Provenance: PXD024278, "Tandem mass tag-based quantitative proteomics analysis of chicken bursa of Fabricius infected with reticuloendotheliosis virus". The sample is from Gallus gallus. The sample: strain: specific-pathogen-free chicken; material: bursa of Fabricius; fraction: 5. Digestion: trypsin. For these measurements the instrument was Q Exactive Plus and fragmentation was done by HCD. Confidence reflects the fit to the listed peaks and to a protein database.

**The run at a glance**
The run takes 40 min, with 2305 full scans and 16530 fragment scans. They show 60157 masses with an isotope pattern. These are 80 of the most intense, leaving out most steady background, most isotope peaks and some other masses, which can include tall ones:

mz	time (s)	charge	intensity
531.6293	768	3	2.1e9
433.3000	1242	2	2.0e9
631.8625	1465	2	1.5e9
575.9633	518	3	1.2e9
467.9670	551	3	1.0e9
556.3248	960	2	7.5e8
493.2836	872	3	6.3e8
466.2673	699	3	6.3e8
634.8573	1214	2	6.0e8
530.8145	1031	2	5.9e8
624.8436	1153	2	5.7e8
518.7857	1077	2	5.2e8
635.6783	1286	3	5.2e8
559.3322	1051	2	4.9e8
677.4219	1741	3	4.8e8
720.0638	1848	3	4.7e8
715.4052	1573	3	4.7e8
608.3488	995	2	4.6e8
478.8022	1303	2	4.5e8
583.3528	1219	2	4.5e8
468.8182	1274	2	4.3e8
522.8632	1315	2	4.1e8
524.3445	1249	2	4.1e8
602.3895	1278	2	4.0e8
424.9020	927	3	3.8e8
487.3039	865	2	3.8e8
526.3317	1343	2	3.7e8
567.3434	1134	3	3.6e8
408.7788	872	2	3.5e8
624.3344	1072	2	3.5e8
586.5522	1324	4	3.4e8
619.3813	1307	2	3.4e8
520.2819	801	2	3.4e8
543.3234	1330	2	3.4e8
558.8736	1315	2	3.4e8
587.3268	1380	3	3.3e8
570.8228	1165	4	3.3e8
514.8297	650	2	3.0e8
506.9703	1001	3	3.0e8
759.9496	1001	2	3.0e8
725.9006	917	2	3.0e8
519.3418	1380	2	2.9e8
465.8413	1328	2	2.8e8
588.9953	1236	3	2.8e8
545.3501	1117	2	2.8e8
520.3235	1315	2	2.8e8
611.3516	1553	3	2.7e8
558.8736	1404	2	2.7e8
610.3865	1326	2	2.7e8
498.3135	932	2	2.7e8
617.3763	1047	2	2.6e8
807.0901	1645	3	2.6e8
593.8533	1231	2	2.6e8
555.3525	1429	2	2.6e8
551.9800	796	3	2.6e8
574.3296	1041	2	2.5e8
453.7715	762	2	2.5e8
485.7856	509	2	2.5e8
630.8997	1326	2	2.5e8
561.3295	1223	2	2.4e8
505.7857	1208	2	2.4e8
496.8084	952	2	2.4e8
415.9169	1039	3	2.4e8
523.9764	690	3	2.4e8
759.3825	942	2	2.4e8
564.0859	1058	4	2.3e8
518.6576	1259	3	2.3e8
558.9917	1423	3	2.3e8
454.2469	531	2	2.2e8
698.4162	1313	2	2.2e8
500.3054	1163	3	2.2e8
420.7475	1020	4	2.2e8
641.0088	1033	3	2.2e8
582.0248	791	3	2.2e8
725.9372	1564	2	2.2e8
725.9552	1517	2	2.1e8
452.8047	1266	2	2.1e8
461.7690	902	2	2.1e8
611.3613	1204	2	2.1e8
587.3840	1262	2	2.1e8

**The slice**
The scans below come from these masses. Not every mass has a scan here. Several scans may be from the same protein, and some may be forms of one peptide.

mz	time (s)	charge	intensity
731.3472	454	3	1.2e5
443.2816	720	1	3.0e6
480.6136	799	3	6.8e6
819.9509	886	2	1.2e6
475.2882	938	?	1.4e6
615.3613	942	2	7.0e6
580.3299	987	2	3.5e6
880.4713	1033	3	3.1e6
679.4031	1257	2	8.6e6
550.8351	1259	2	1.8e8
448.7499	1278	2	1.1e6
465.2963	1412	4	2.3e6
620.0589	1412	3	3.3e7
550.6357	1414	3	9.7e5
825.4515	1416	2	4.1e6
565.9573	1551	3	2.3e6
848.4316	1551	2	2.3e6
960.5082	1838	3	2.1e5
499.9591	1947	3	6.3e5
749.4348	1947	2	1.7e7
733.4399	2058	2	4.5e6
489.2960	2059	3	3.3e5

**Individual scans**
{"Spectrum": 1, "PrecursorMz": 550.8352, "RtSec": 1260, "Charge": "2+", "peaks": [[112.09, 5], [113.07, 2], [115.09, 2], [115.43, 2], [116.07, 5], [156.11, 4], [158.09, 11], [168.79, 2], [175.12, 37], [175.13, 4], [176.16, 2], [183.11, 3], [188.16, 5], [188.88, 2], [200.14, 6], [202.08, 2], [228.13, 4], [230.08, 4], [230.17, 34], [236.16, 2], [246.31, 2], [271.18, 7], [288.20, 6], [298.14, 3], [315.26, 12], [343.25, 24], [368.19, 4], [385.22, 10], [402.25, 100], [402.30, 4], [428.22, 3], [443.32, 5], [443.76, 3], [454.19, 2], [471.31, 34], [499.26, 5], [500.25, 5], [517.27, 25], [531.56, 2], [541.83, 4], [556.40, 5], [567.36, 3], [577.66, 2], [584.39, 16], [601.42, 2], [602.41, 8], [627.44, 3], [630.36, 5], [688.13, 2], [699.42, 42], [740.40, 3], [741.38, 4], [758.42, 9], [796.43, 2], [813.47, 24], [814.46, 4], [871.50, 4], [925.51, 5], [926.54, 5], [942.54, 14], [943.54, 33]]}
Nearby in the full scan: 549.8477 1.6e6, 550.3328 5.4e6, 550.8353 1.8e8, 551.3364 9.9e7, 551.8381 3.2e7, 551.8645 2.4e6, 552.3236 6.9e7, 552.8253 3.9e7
What each peak is: y1 175.12, y2 288.20, y3 402.25, y4 517.27, y5 630.36, y6 758.42, b1 343.25, b2 471.31, b3 584.39, b4 699.42, b5 813.47, b6 926.54, y1-NH3 158.09, y2-NH3 271.18, y3-NH3 385.22, y4-H2O 499.26, y4-NH3 500.25, y6-NH3 741.38, b3-NH3 567.36, b5-NH3 796.43, a1 315.26, a2 443.32, a3 556.40, prec-H2O++ 541.83, int. NL-CO 200.14, int. N(+0.98)N-CO 202.08, int. NL 228.13, int. N(+0.98)N 230.08, R-NH3 immonium 112.09, cleaved tag 230.17
Match: (+229.16)-LQLN(+0.98)NLR (confident, 99%)
Protein: Ig-like domain-containing protein (A0A8V0XLK0)

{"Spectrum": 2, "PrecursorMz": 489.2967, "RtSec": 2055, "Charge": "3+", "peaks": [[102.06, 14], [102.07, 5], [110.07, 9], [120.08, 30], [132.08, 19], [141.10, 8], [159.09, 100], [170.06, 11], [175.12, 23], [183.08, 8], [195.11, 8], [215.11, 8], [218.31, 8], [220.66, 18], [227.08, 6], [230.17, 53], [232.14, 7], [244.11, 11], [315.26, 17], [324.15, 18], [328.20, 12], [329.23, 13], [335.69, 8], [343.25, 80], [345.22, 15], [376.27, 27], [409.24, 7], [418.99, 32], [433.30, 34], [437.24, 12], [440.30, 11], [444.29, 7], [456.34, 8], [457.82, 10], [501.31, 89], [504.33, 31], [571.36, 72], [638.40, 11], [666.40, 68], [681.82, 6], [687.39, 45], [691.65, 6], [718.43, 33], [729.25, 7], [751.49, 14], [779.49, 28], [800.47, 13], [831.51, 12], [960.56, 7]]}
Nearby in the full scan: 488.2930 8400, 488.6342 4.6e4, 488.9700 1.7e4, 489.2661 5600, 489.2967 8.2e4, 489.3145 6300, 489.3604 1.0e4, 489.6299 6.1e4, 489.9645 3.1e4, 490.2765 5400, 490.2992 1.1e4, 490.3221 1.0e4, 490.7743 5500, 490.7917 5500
What each peak is: y1 175.12, y2 232.14, y3 345.22, y4 444.29, y5 501.31, y6 687.39, y7 800.47, b1 343.25, b2 440.30, b4 666.40, b5 779.49, y2-NH3 215.11, y3-NH3 328.20, y6-NH3++ 335.69, a1 315.26, a4 638.40, a5 751.49, int. PP 195.11, int. WG 244.11, int. PPE 324.15, int. PPEL 437.24, E immonium 102.06, W immonium 159.09, cleaved tag 230.17
Match: (+229.16)-LPPELWGVLGR (confident, 99%)
Protein: Calpain small subunit (O42134)
Likely co-fragmented peptide: (+229.16)-LIDFLEAGK(+229.16) (3+), giving y1 376.27, y2 433.30, b2 456.34, y3 504.33, b3 571.36, b4 718.43, b5 831.51, b6 960.56

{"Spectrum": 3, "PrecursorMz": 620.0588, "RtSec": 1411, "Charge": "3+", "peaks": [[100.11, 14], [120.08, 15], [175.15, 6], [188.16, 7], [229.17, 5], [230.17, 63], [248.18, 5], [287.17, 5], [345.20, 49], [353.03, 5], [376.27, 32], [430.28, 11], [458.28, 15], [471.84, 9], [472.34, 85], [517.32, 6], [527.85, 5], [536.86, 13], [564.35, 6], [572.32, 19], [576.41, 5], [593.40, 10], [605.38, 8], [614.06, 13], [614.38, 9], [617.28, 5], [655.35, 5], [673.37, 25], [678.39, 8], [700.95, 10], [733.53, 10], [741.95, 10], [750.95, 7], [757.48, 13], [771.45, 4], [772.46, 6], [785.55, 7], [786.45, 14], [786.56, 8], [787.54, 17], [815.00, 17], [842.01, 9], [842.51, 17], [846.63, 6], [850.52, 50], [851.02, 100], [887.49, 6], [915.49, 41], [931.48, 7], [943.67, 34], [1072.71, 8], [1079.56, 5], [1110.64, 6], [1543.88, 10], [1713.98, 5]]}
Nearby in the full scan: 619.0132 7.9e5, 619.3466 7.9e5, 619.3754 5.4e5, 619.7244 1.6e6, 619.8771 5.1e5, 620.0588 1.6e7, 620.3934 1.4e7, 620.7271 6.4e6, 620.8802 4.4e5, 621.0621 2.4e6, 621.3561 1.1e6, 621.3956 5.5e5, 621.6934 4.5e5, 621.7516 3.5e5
What each peak is: y1 376.27, y2 733.53, y4 943.67, y4++ 472.34, y5 1072.71, y5++ 536.86, y6++ 593.40, y8++ 700.95, y9++ 757.48, b1 345.20, b2 458.28, b3 572.32, b4 673.37, b5 786.45, b6 915.49, b9++ 741.95, y5-H2O++ 527.85, a2 430.28, a6 887.49, prec-H2O+++ 614.06, prec-NH3+++ 614.38, cleaved tag 230.17
Match: (+229.16)-DINTLEPLK(+229.16)K(+229.16) (confident, 99%)
Protein: Acidic leucine-rich nuclear phosphoprotein 32 family member B (ANP32B, Q5ZMN0)

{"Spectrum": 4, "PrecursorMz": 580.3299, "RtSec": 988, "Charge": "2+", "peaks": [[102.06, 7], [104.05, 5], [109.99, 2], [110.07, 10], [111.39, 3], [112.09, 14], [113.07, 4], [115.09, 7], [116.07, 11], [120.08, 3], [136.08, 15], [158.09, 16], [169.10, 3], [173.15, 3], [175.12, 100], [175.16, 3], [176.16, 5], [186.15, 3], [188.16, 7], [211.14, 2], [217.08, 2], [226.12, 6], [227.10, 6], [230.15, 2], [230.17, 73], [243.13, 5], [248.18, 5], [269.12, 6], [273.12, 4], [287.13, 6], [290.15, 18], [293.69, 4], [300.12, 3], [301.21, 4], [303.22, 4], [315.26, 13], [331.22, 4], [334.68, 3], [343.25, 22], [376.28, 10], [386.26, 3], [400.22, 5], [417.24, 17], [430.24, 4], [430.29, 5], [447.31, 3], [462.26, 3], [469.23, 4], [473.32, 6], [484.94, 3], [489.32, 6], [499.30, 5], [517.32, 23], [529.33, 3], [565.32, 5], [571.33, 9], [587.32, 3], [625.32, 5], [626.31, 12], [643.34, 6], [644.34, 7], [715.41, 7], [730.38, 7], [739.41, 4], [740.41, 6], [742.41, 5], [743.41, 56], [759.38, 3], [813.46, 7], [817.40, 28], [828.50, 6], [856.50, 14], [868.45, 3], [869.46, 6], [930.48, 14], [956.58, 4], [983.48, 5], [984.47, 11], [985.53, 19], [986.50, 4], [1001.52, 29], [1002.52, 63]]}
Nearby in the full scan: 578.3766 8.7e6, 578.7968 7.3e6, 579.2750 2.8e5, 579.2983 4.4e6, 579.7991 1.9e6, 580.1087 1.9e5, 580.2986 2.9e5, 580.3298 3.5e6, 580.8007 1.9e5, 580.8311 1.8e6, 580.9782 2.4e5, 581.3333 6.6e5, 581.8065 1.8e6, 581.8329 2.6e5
What each peak is: y1 175.12, y3 417.24, y5 643.34, y6 730.38, y7 817.40, b1 343.25, b2 430.29, b3 517.32, b5 743.41, b6 856.50, b7 985.53, y1-NH3 158.09, y2-NH3 287.13, y3-NH3 400.22, y5-H2O 625.32, y5-NH3 626.31, b3-H2O 499.30, a1 315.26, a3 489.32, a5 715.41, a6 828.50, prec-H2O++ 571.33, int. PE 227.10, int. EL 243.13, int. PELE 469.23, E immonium 102.06, R-NH3 immonium 112.09, cleaved tag 230.17
Match: (+229.16)-LSSPELER (confident, 99%)
Protein: Transcription factor JunD (JUND, P27921)

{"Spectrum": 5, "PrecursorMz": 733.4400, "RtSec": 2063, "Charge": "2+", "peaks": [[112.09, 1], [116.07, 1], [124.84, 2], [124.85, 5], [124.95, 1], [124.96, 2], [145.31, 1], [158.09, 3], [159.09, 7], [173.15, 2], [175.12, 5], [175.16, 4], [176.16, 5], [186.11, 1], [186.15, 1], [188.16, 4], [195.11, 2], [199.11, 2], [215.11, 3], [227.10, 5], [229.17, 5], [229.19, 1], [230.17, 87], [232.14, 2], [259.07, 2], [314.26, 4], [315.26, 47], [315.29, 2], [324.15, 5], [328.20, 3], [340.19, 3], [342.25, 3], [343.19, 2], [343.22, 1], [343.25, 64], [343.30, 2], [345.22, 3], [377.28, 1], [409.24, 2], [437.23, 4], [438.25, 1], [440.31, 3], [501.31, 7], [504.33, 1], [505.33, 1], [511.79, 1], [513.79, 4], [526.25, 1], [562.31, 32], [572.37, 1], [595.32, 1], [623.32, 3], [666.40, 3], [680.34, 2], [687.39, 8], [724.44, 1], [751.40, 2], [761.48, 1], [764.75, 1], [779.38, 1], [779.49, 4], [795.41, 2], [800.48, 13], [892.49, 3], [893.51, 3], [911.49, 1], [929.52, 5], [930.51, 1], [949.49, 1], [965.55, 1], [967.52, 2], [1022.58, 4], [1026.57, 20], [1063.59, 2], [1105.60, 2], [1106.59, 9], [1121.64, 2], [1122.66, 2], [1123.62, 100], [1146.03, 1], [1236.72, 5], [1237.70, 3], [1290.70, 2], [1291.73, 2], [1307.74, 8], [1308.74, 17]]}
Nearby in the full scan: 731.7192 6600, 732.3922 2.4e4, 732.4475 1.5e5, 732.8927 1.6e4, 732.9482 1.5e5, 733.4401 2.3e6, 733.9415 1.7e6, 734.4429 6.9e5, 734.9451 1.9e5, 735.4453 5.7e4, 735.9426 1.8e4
Same neutral mass as scan 2, in a different charge state and at about the same time. The peaks in common include scan 2's b4, b5, y1, y2, y3, y5, y6 and y7.
What each peak is: y1 175.12, y2 232.14, y3 345.22, y5 501.31, y6 687.39, y7 800.48, y8 929.52, y9 1026.57, y9++ 513.79, y10 1123.62, y10++ 562.31, b1 343.25, b2 440.31, b4 666.40, b5 779.49, b6 965.55, b7 1022.58, y1-NH3 158.09, y2-NH3 215.11, y3-NH3 328.20, y10-H2O 1105.60, y10-NH3 1106.59, b5-H2O 761.48, a1 315.26, prec-H2O++ 724.44, int. PP 195.11, int. PE-CO 199.11, int. PE 227.10, int. PPE 324.15, int. PEL 340.19, int. PPEL 437.23, int. PPELW 623.32, int. PPELWG 680.34, R-NH3 immonium 112.09, W immonium 159.09, cleaved tag 230.17
Match: (+229.16)-LPPELWGVLGR (confident, 99%)
Protein: Calpain small subunit (O42134)

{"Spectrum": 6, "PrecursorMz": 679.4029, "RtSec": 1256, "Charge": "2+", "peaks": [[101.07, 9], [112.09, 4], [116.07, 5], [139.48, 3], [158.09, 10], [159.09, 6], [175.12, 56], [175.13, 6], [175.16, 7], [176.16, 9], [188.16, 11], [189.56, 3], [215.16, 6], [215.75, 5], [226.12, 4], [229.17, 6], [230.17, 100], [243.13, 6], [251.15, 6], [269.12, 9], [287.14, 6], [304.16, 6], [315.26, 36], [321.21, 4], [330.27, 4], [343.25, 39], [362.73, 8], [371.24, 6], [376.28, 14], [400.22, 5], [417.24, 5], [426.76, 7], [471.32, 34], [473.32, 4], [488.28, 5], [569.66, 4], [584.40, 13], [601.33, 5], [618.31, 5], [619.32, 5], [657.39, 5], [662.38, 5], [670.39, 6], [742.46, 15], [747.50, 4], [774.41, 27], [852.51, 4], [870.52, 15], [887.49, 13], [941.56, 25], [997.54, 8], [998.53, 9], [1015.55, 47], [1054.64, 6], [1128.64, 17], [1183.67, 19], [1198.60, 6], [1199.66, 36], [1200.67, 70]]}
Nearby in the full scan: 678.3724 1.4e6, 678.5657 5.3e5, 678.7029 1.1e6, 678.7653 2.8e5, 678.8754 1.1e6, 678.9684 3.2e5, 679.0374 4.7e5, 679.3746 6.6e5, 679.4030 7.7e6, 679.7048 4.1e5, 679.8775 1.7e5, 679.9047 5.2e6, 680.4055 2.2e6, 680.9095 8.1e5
What each peak is: y1 175.12, y2 304.16, y3 417.24, y4 488.28, y7 774.41, y8 887.49, y9 1015.55, b1 343.25, b2 471.32, b3 584.40, b5 742.46, b6 870.52, b7 941.56, b8 1054.64, b9 1183.67, y1-NH3 158.09, y2-NH3 287.14, y3-NH3 400.22, y9-H2O 997.54, y9-NH3 998.53, b6-H2O 852.51, a1 315.26, prec-H2O++ 670.39, int. IE 243.13, Q immonium 101.07, R-NH3 immonium 112.09, cleaved tag 230.17
Match: (+229.16)-IQIGTQAIER (confident, 99%)
Protein: Ubiquitin protein ligase E3 component n-recognin 4 (UBR4, A0A8V0ZKZ2)

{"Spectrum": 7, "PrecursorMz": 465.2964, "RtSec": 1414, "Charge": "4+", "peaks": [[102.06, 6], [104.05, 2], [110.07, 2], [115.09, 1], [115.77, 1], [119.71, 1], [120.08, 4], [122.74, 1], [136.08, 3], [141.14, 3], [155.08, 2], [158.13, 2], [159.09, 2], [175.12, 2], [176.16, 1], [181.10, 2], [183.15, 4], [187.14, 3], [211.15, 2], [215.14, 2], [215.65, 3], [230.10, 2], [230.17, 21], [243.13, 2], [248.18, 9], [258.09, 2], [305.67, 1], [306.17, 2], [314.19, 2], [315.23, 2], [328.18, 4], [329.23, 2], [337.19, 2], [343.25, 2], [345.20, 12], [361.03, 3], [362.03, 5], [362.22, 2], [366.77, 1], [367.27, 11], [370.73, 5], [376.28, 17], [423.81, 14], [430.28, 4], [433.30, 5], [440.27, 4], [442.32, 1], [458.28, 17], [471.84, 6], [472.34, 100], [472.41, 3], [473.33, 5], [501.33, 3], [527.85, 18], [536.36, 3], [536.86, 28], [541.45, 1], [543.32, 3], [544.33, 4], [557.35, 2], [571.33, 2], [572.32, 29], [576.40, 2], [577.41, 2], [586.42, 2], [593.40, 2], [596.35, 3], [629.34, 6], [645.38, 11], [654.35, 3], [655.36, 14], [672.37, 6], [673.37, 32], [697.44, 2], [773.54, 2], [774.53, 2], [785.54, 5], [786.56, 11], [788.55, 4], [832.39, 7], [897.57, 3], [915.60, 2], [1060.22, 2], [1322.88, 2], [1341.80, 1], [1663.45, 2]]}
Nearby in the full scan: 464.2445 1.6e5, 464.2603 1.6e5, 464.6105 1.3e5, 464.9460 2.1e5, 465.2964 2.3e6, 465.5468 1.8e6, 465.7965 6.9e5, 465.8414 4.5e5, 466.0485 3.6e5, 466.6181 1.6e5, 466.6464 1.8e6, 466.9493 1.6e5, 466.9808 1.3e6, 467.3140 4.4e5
The same neutral mass as scan 3, at another charge and at about the same time. The peaks in common include scan 3's b1, b2, b3, b4, y1, y4++, y5++ and y6++.
What each peak is: y1 376.28, y2++ 367.27, y3++ 423.81, y4++ 472.34, y4+++ 315.23, y5++ 536.86, y6++ 593.40, b1 345.20, b2 458.28, b3 572.32, b4 673.37, y5-H2O++ 527.85, b2-H2O 440.27, b4-H2O 655.36, a2 430.28, a3 544.33, a4 645.38, int. PL-CO 183.15, int. TL-CO 187.14, int. PL 211.15, int. TL 215.14, int. LE 243.13, E immonium 102.06, cleaved tag 230.17
Match: (+229.16)-DINTLEPLK(+229.16)K(+229.16) (confident, 99%)
Protein: Acidic leucine-rich nuclear phosphoprotein 32 family member B (ANP32B, Q5ZMN0)

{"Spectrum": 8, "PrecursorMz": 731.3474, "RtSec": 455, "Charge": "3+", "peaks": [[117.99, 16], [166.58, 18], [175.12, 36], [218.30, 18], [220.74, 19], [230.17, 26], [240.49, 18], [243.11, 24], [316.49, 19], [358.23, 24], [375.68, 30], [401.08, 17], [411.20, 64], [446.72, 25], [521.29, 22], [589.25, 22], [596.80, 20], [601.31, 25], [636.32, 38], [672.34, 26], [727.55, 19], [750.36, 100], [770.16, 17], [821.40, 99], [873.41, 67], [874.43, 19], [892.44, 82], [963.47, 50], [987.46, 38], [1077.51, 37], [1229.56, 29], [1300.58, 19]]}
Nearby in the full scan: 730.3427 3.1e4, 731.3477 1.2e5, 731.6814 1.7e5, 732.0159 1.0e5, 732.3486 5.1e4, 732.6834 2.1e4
What each peak is: y1 175.12, y5 601.31, y6 672.34, y8 873.41, y9 987.46, y11 1229.56, y12 1300.58, b1 358.23, b2 521.29, b3 636.32, b4 750.36, b5 821.40, b6 892.44, b7 963.47, b8 1077.51, b6-H2O 874.43, int. NQ 243.11, cleaved tag 230.17
Match: (+229.16)-QYDNAAANQNSNATSHTR (confident, 99%)
Protein: USP6 N-terminal-like protein (USP6NL, A0A8V0XMV9)

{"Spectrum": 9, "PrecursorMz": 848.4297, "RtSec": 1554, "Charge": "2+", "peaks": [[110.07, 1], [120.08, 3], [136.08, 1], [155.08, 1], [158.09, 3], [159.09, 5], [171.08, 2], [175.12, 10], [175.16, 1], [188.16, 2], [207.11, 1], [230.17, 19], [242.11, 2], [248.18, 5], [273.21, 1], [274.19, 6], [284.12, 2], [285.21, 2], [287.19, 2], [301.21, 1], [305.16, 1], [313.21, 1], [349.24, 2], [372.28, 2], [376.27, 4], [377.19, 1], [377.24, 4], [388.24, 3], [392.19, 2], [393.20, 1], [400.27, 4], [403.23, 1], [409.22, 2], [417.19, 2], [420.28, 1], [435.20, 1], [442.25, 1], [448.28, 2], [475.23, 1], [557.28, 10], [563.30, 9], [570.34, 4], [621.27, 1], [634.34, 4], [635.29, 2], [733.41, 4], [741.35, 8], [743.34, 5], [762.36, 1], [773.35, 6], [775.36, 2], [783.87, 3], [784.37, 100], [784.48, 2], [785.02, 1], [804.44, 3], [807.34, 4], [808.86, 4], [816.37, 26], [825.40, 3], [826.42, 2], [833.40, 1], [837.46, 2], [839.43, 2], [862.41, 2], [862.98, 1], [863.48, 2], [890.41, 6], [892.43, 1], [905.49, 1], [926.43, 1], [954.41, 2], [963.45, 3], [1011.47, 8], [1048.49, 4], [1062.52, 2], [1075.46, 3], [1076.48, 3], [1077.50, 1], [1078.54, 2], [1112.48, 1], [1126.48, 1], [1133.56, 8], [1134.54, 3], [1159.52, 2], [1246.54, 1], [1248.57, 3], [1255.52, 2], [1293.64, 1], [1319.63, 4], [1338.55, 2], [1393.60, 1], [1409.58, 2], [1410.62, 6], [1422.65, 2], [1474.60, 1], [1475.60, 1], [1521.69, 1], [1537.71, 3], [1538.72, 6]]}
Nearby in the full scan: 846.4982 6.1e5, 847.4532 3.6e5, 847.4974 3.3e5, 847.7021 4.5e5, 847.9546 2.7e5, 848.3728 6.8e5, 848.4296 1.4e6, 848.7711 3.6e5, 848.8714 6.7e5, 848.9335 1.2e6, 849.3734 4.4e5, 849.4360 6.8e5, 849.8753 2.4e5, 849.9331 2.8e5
What each peak is: y1 175.12, y2 274.19, y3 403.23, y7 892.43, y8 963.45, y9 1062.52, y10 1133.56, y11 1248.57, y12 1319.63, b1 377.24, b2 448.28, b3 563.30, b4 634.34, b5 733.41, b6 804.44, b7 905.49, b10 1293.64, y1-NH3 158.09, y6-H2O 773.35, a1 349.24, a2 420.28, prec-H2O++ 839.43, F immonium 120.08, cleaved tag 230.17
Match: (+229.16)-FADAVATQMEEVR (confident, 99%)
Protein: Rho GTPase activating protein 30 (LOC101749378, A0A8V1AGK1)
Likely co-fragmented peptide: (+229.16)-M(+15.99)EDGEFWM(+15.99)SFR (2+), giving y3 409.22, b3 621.27, b5 807.34, b6 954.41

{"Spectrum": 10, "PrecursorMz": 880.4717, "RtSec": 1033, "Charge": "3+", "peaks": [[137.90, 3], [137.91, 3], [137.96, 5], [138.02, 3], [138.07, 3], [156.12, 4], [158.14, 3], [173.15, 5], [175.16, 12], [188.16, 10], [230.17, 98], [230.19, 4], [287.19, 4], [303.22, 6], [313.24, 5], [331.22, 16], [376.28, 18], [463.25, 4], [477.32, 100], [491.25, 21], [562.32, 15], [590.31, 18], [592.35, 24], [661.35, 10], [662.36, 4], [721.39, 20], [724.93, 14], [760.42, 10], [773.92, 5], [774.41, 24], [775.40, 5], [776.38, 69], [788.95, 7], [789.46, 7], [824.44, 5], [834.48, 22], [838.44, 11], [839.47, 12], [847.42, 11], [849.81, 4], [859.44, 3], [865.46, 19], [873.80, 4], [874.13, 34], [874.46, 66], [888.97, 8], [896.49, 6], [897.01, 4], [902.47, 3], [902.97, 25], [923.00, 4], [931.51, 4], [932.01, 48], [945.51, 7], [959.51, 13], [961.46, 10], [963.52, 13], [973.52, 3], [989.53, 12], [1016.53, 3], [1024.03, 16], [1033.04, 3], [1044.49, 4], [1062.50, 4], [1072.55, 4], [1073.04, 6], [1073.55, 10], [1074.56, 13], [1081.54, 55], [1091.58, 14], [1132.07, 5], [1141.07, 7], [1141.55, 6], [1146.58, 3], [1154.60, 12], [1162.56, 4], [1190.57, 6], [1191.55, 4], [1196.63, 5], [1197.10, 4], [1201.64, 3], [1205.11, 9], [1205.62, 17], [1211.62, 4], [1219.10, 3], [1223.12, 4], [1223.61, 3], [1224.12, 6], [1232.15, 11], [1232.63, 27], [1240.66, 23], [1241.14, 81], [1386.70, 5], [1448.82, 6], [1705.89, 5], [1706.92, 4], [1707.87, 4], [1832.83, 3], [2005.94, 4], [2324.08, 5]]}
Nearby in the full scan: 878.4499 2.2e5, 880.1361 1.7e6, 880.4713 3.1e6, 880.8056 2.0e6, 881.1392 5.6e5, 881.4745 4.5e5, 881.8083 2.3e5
What each peak is: y1 376.28, y2 477.32, y3 592.35, y4 721.39, y5 834.48, y6 963.52, y7 1091.58, y8 1448.82, y8++ 724.93, y9++ 788.95, y10++ 839.47, y11++ 896.49, y12++ 932.01, y13++ 989.53, y15++ 1074.56, y16++ 1154.60, b1 331.22, b2 491.25, b3 590.31, b4 661.35, b5 776.38, b6 847.42, b7 961.46, b8 1062.50, b9 1190.57, b10++ 774.41, b11++ 838.44, b12++ 902.97, b13++ 959.51, b14++ 1024.03, b15++ 1081.54, b16++ 1132.07, y6-H2O 945.51, y7-H2O 1073.55, y12-H2O++ 923.00, y14-NH3++ 1016.53, b8-H2O 1044.49, b15-H2O++ 1072.55, b15-NH3++ 1073.04, a1 303.22, a2 463.25, a3 562.32, prec-H2O+++ 874.13, prec-NH3+++ 874.46, cleaved tag 230.17, y9++ 13C 789.46
Match: (+229.16)-TC(+57.02)VADANTQK(+229.16)QELEDTK(+229.16) as its M+1 isotope (confident, 99%)
Protein: Rho GTPase activating protein 45 (ARHGAP45, A0A8V1ABJ6)

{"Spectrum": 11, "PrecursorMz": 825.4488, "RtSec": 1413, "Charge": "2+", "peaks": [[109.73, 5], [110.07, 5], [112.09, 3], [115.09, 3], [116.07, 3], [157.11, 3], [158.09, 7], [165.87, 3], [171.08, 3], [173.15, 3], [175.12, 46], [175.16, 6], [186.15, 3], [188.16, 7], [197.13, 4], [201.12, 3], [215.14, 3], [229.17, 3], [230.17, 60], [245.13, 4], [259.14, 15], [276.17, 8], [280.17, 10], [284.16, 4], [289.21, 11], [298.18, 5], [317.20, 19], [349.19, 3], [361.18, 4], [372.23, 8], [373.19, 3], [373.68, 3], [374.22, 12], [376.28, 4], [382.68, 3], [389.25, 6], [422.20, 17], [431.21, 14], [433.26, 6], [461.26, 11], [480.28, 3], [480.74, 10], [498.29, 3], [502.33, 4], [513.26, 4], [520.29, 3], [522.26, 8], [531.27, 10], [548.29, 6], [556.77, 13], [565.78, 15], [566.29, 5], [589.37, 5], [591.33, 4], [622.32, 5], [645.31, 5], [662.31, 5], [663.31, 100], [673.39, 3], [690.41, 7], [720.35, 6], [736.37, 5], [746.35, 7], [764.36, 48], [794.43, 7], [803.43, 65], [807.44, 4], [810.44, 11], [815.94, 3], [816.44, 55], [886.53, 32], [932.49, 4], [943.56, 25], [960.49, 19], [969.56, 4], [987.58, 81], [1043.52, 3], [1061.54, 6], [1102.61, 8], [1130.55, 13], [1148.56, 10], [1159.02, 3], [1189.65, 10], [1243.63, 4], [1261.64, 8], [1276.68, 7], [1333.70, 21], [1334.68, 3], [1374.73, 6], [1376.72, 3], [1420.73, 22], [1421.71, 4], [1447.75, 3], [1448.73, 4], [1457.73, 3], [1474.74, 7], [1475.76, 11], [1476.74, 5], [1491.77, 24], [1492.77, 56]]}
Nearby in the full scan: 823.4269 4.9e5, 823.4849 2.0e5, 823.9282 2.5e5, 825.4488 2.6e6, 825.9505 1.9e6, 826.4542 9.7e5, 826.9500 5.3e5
What each peak is: y1 175.12, y2 276.17, y3 389.25, y4 502.33, y5 589.37, y6 690.41, y8 886.53, y9 987.58, y10 1102.61, y11 1189.65, y12 1276.68, y13 1333.70, b1 317.20, b2 374.22, b3 461.26, b4 548.29, b5 663.31, b6 764.36, b8 960.49, b9 1061.54, b10 1148.56, b11 1261.64, b12 1374.73, y1-H2O 157.11, y1-NH3 158.09, y2-NH3 259.14, y3-NH3 372.23, y6-NH3 673.39, y9-H2O 969.56, b5-H2O 645.31, b6-H2O 746.35, b9-H2O 1043.52, b10-H2O 1130.55, b11-H2O 1243.63, a1 289.21, a3 433.26, a4 520.29, a6 736.37, a8 932.49, prec-H2O++ 816.44, int. PV 197.13, int. VT 201.12, int. LT 215.14, int. TPV-H2O 280.17, int. TPV 298.18, int. PVTSL 498.29, R-NH3 immonium 112.09, cleaved tag 230.17
Match: (+229.16)-SGSSDTPVTSLLTR (confident, 99%)
Protein: Nuclear pore complex protein Nup153 (NUP153, A0A8V0YGY2)

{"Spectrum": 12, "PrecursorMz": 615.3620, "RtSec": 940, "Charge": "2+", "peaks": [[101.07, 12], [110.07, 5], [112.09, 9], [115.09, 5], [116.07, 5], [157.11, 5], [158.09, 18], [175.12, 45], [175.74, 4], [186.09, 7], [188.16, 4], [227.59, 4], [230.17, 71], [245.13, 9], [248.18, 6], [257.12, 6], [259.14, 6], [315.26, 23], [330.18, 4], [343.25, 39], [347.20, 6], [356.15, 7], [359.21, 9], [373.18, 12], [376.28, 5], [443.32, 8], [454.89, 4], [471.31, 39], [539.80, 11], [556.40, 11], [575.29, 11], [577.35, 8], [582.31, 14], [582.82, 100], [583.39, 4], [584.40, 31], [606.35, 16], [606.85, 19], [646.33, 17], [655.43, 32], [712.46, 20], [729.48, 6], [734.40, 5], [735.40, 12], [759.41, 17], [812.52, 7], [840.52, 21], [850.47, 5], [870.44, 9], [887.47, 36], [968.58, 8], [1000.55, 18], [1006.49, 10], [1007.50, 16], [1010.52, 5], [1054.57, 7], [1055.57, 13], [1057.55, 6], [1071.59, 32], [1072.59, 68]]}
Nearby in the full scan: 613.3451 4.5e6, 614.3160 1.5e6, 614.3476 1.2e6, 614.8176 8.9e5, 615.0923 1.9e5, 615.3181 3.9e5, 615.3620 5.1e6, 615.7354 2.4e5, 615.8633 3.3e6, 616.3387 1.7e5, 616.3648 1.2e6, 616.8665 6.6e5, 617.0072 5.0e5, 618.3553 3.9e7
What each peak is: y1 175.12, y5 575.29, y6 646.33, y7 759.41, y8 887.47, b1 343.25, b2 471.31, b3 584.40, b4 655.43, b5 712.46, b6 840.52, b7 968.58, y1-H2O 157.11, y1-NH3 158.09, y2-NH3 245.13, y3-NH3 373.18, y8-NH3 870.44, a1 315.26, a2 443.32, a3 556.40, a6 812.52, prec-H2O++ 606.35, prec-NH3++ 606.85, int. GQ 186.09, int. QQ 257.12, Q immonium 101.07, R-NH3 immonium 112.09, cleaved tag 230.17
Match: (+229.16)-LQLAGQQSR (confident, 99%)
Protein: Integrin alpha 5 (Itga5, X2C5I8)

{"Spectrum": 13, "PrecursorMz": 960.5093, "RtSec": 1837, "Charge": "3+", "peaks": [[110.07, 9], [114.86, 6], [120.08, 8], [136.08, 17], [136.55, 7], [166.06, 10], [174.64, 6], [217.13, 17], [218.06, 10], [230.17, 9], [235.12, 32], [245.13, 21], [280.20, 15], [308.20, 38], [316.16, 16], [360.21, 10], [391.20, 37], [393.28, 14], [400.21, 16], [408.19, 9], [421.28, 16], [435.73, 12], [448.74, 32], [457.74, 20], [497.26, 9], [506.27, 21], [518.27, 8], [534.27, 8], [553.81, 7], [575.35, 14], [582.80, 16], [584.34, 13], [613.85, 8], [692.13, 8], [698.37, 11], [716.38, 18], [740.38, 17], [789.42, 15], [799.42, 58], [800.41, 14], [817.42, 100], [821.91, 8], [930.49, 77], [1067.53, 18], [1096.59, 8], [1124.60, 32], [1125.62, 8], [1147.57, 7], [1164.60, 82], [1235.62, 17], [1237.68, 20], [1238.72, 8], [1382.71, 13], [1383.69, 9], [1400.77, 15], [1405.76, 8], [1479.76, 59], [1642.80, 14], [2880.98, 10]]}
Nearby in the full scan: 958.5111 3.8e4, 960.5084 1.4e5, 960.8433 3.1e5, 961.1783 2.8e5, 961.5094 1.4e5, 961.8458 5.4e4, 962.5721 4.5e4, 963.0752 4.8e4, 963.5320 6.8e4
What each peak is: nothing assigned
Match: no reliable match

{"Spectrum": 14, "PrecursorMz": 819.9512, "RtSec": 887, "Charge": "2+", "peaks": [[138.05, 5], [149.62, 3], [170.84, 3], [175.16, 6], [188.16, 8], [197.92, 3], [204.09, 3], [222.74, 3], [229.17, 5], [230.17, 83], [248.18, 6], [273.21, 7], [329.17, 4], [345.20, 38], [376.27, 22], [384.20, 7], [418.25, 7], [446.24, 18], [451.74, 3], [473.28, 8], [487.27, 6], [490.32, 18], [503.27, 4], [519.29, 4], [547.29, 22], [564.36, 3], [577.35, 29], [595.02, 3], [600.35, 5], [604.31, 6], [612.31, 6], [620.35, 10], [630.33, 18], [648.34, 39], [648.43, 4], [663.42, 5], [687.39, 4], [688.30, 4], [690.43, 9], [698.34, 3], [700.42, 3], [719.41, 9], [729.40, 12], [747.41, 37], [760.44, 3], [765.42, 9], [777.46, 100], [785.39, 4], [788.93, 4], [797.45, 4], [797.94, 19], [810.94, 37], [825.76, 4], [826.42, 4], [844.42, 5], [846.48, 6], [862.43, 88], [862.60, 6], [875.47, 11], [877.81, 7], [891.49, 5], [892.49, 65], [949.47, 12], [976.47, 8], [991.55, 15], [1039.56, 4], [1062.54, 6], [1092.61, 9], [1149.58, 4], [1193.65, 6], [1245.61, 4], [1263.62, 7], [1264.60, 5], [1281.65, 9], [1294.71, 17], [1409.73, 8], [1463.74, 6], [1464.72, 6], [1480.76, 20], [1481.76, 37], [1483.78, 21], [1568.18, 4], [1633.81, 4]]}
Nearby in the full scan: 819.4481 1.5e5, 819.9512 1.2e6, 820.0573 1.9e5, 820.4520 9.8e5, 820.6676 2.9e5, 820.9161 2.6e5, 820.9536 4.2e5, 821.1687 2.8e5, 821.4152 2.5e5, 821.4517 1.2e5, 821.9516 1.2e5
What each peak is: y1 376.27, y2 490.32, y3 577.35, y4 690.43, y5 777.46, y6 892.49, y7 991.55, y8 1092.61, y9 1193.65, y10 1294.71, b1 345.20, b2 446.24, b3 547.29, b4 648.34, b5 747.41, b6 862.43, b7 949.47, b8 1062.54, b9 1149.58, b10 1263.62, y5-NH3 760.44, y6-NH3 875.47, b4-H2O 630.33, b5-H2O 729.40, b6-H2O 844.42, b10-H2O 1245.61, a2 418.25, a3 519.29, a4 620.35, a5 719.41, prec-H2O++ 810.94, cleaved tag 230.17
Match: (+229.16)-DTTTVN(+0.98)SISNK(+229.16) (confident, 99%)
Protein: Nuclear pore complex protein Nup153 (NUP153, A0A8V0YGY2)

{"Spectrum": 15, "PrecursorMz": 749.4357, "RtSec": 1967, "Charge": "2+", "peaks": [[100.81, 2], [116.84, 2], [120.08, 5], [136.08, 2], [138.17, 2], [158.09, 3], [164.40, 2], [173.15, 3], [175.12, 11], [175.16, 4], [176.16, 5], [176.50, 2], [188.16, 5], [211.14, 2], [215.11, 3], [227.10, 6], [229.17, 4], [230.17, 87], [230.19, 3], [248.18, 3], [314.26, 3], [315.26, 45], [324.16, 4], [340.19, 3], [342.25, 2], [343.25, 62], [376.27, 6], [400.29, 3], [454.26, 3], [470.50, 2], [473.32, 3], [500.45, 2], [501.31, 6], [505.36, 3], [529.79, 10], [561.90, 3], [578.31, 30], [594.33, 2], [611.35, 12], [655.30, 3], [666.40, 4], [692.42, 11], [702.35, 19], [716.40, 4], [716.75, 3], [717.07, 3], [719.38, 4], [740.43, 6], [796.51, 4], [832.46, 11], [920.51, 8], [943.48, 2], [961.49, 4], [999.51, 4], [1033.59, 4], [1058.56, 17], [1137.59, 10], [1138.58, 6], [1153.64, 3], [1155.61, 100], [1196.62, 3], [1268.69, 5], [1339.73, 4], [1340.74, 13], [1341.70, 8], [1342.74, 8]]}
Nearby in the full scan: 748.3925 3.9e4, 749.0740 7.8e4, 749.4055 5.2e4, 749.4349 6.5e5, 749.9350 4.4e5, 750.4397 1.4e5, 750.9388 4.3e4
Against scan 2, the neutral mass is about 31.99 Da heavier. Shared peaks include that scan's b1, b4, y1 and y5. Moved by the same mass: scan 2's y6 to 719.38, y7 to 832.46.
What each peak is: y1 175.12, y5 501.31, y6 719.38, y7 832.46, y9 1058.56, y9++ 529.79, y10 1155.61, y10++ 578.31, b1 343.25, b4 666.40, b8 1153.64, y1-NH3 158.09, y2-NH3 215.11, y6-NH3 702.35, y10-H2O 1137.59, y10-NH3 1138.58, a1 315.26, prec-H2O++ 740.43, int. PE 227.10, int. PPE 324.16, int. PEL 340.19, int. PPELW(+31.99) 655.30, cleaved tag 230.17
Match: (+229.16)-LPPELW(+31.99)GVLGR (probable, 90%)
Protein: Calpain small subunit (O42134)

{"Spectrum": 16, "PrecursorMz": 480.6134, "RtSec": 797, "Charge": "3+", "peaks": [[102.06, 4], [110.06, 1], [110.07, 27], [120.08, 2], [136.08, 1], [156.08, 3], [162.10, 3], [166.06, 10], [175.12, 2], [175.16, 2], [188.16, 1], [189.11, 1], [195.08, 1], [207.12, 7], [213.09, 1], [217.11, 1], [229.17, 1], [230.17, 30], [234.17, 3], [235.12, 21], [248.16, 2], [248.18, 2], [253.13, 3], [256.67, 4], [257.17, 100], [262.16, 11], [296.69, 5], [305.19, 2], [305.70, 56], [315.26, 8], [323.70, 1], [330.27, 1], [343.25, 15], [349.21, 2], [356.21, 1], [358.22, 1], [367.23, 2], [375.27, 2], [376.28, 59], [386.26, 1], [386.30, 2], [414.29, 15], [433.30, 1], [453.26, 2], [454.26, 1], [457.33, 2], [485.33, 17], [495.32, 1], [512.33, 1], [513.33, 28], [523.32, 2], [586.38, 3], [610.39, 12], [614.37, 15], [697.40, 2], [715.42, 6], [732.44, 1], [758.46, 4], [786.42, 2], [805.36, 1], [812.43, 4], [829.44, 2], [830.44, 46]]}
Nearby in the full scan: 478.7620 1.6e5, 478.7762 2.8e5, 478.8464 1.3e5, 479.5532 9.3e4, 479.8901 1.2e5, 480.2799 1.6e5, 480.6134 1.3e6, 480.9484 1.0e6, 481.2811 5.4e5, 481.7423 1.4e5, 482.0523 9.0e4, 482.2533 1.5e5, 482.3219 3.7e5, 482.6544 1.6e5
What each peak is: y1 376.28, y2 513.33, y2++ 257.17, y3 610.39, y3++ 305.70, b1 343.25, b2 414.29, b3 485.33, b4 614.37, b5 715.42, b6 830.44, y2-H2O 495.32, b5-H2O 697.40, b6-H2O 812.43, a1 315.26, a2 386.30, a3 457.33, a4 586.38, int. PH-CO 207.12, int. DP 213.09, int. PH 235.12, E immonium 102.06, H immonium 110.07, cleaved tag 230.17
Match: (+229.16)-LAAETDPHK(+229.16) (confident, 99%)
Protein: Ubiquitin protein ligase E3 component n-recognin 4 (UBR4, A0A8V0ZKZ2)

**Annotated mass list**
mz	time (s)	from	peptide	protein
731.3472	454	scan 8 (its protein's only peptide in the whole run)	(+229.16)-QYDNAAANQNSNATSHTR	USP6NL (rests on one peptide)
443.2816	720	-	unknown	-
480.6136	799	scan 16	(+229.16)-LAAETDPHK(+229.16)	UBR4
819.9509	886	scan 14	(+229.16)-DTTTVN(+0.98)SISNK(+229.16)	NUP153
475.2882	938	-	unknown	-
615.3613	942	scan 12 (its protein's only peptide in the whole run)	(+229.16)-LQLAGQQSR	Itga5 (rests on one peptide)
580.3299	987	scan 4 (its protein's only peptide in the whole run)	(+229.16)-LSSPELER	JUND (rests on one peptide)
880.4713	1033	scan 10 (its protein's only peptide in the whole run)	(+229.16)-TC(+57.02)VADANTQK(+229.16)QELEDTK(+229.16) as its M+1 isotope	ARHGAP45 (rests on one peptide)
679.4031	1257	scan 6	(+229.16)-IQIGTQAIER	UBR4
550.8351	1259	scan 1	(+229.16)-LQLN(+0.98)NLR	Ig-like domain-containing protein (A0A8V0XLK0)
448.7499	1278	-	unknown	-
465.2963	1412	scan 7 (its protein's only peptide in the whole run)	(+229.16)-DINTLEPLK(+229.16)K(+229.16)	ANP32B (rests on one peptide)
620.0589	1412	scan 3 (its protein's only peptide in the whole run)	(+229.16)-DINTLEPLK(+229.16)K(+229.16)	ANP32B (rests on one peptide)
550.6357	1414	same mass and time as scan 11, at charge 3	(+229.16)-SGSSDTPVTSLLTR	NUP153
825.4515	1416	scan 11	(+229.16)-SGSSDTPVTSLLTR	NUP153
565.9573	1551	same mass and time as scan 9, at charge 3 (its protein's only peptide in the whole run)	(+229.16)-FADAVATQMEEVR	Rho GTPase activating protein 30 (A0A8V1AGK1) (rests on one peptide)
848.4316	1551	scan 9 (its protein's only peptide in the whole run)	(+229.16)-FADAVATQMEEVR	Rho GTPase activating protein 30 (A0A8V1AGK1) (rests on one peptide)
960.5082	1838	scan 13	unknown	-
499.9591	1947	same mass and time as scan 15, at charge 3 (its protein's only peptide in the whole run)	(+229.16)-LPPELW(+31.99)GVLGR	Calpain small subunit (O42134) (rests on one peptide)
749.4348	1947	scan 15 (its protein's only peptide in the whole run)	(+229.16)-LPPELW(+31.99)GVLGR	Calpain small subunit (O42134) (rests on one peptide)
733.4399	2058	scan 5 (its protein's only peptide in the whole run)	(+229.16)-LPPELWGVLGR	Calpain small subunit (O42134) (rests on one peptide)
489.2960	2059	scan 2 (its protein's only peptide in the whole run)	(+229.16)-LPPELWGVLGR	Calpain small subunit (O42134) (rests on one peptide)

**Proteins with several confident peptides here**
- Scans 6 and 16: 2 peptides of Ubiquitin protein ligase E3 component n-recognin 4 (UBR4, A0A8V0ZKZ2). These scans cover residues 1123-1131 and 2335-2344 of its 5177 residues.
- Scans 11 and 14: 2 peptides of Nuclear pore complex protein Nup153 (NUP153, A0A8V0YGY2). These scans cover residues 557-581 of its 1455 residues.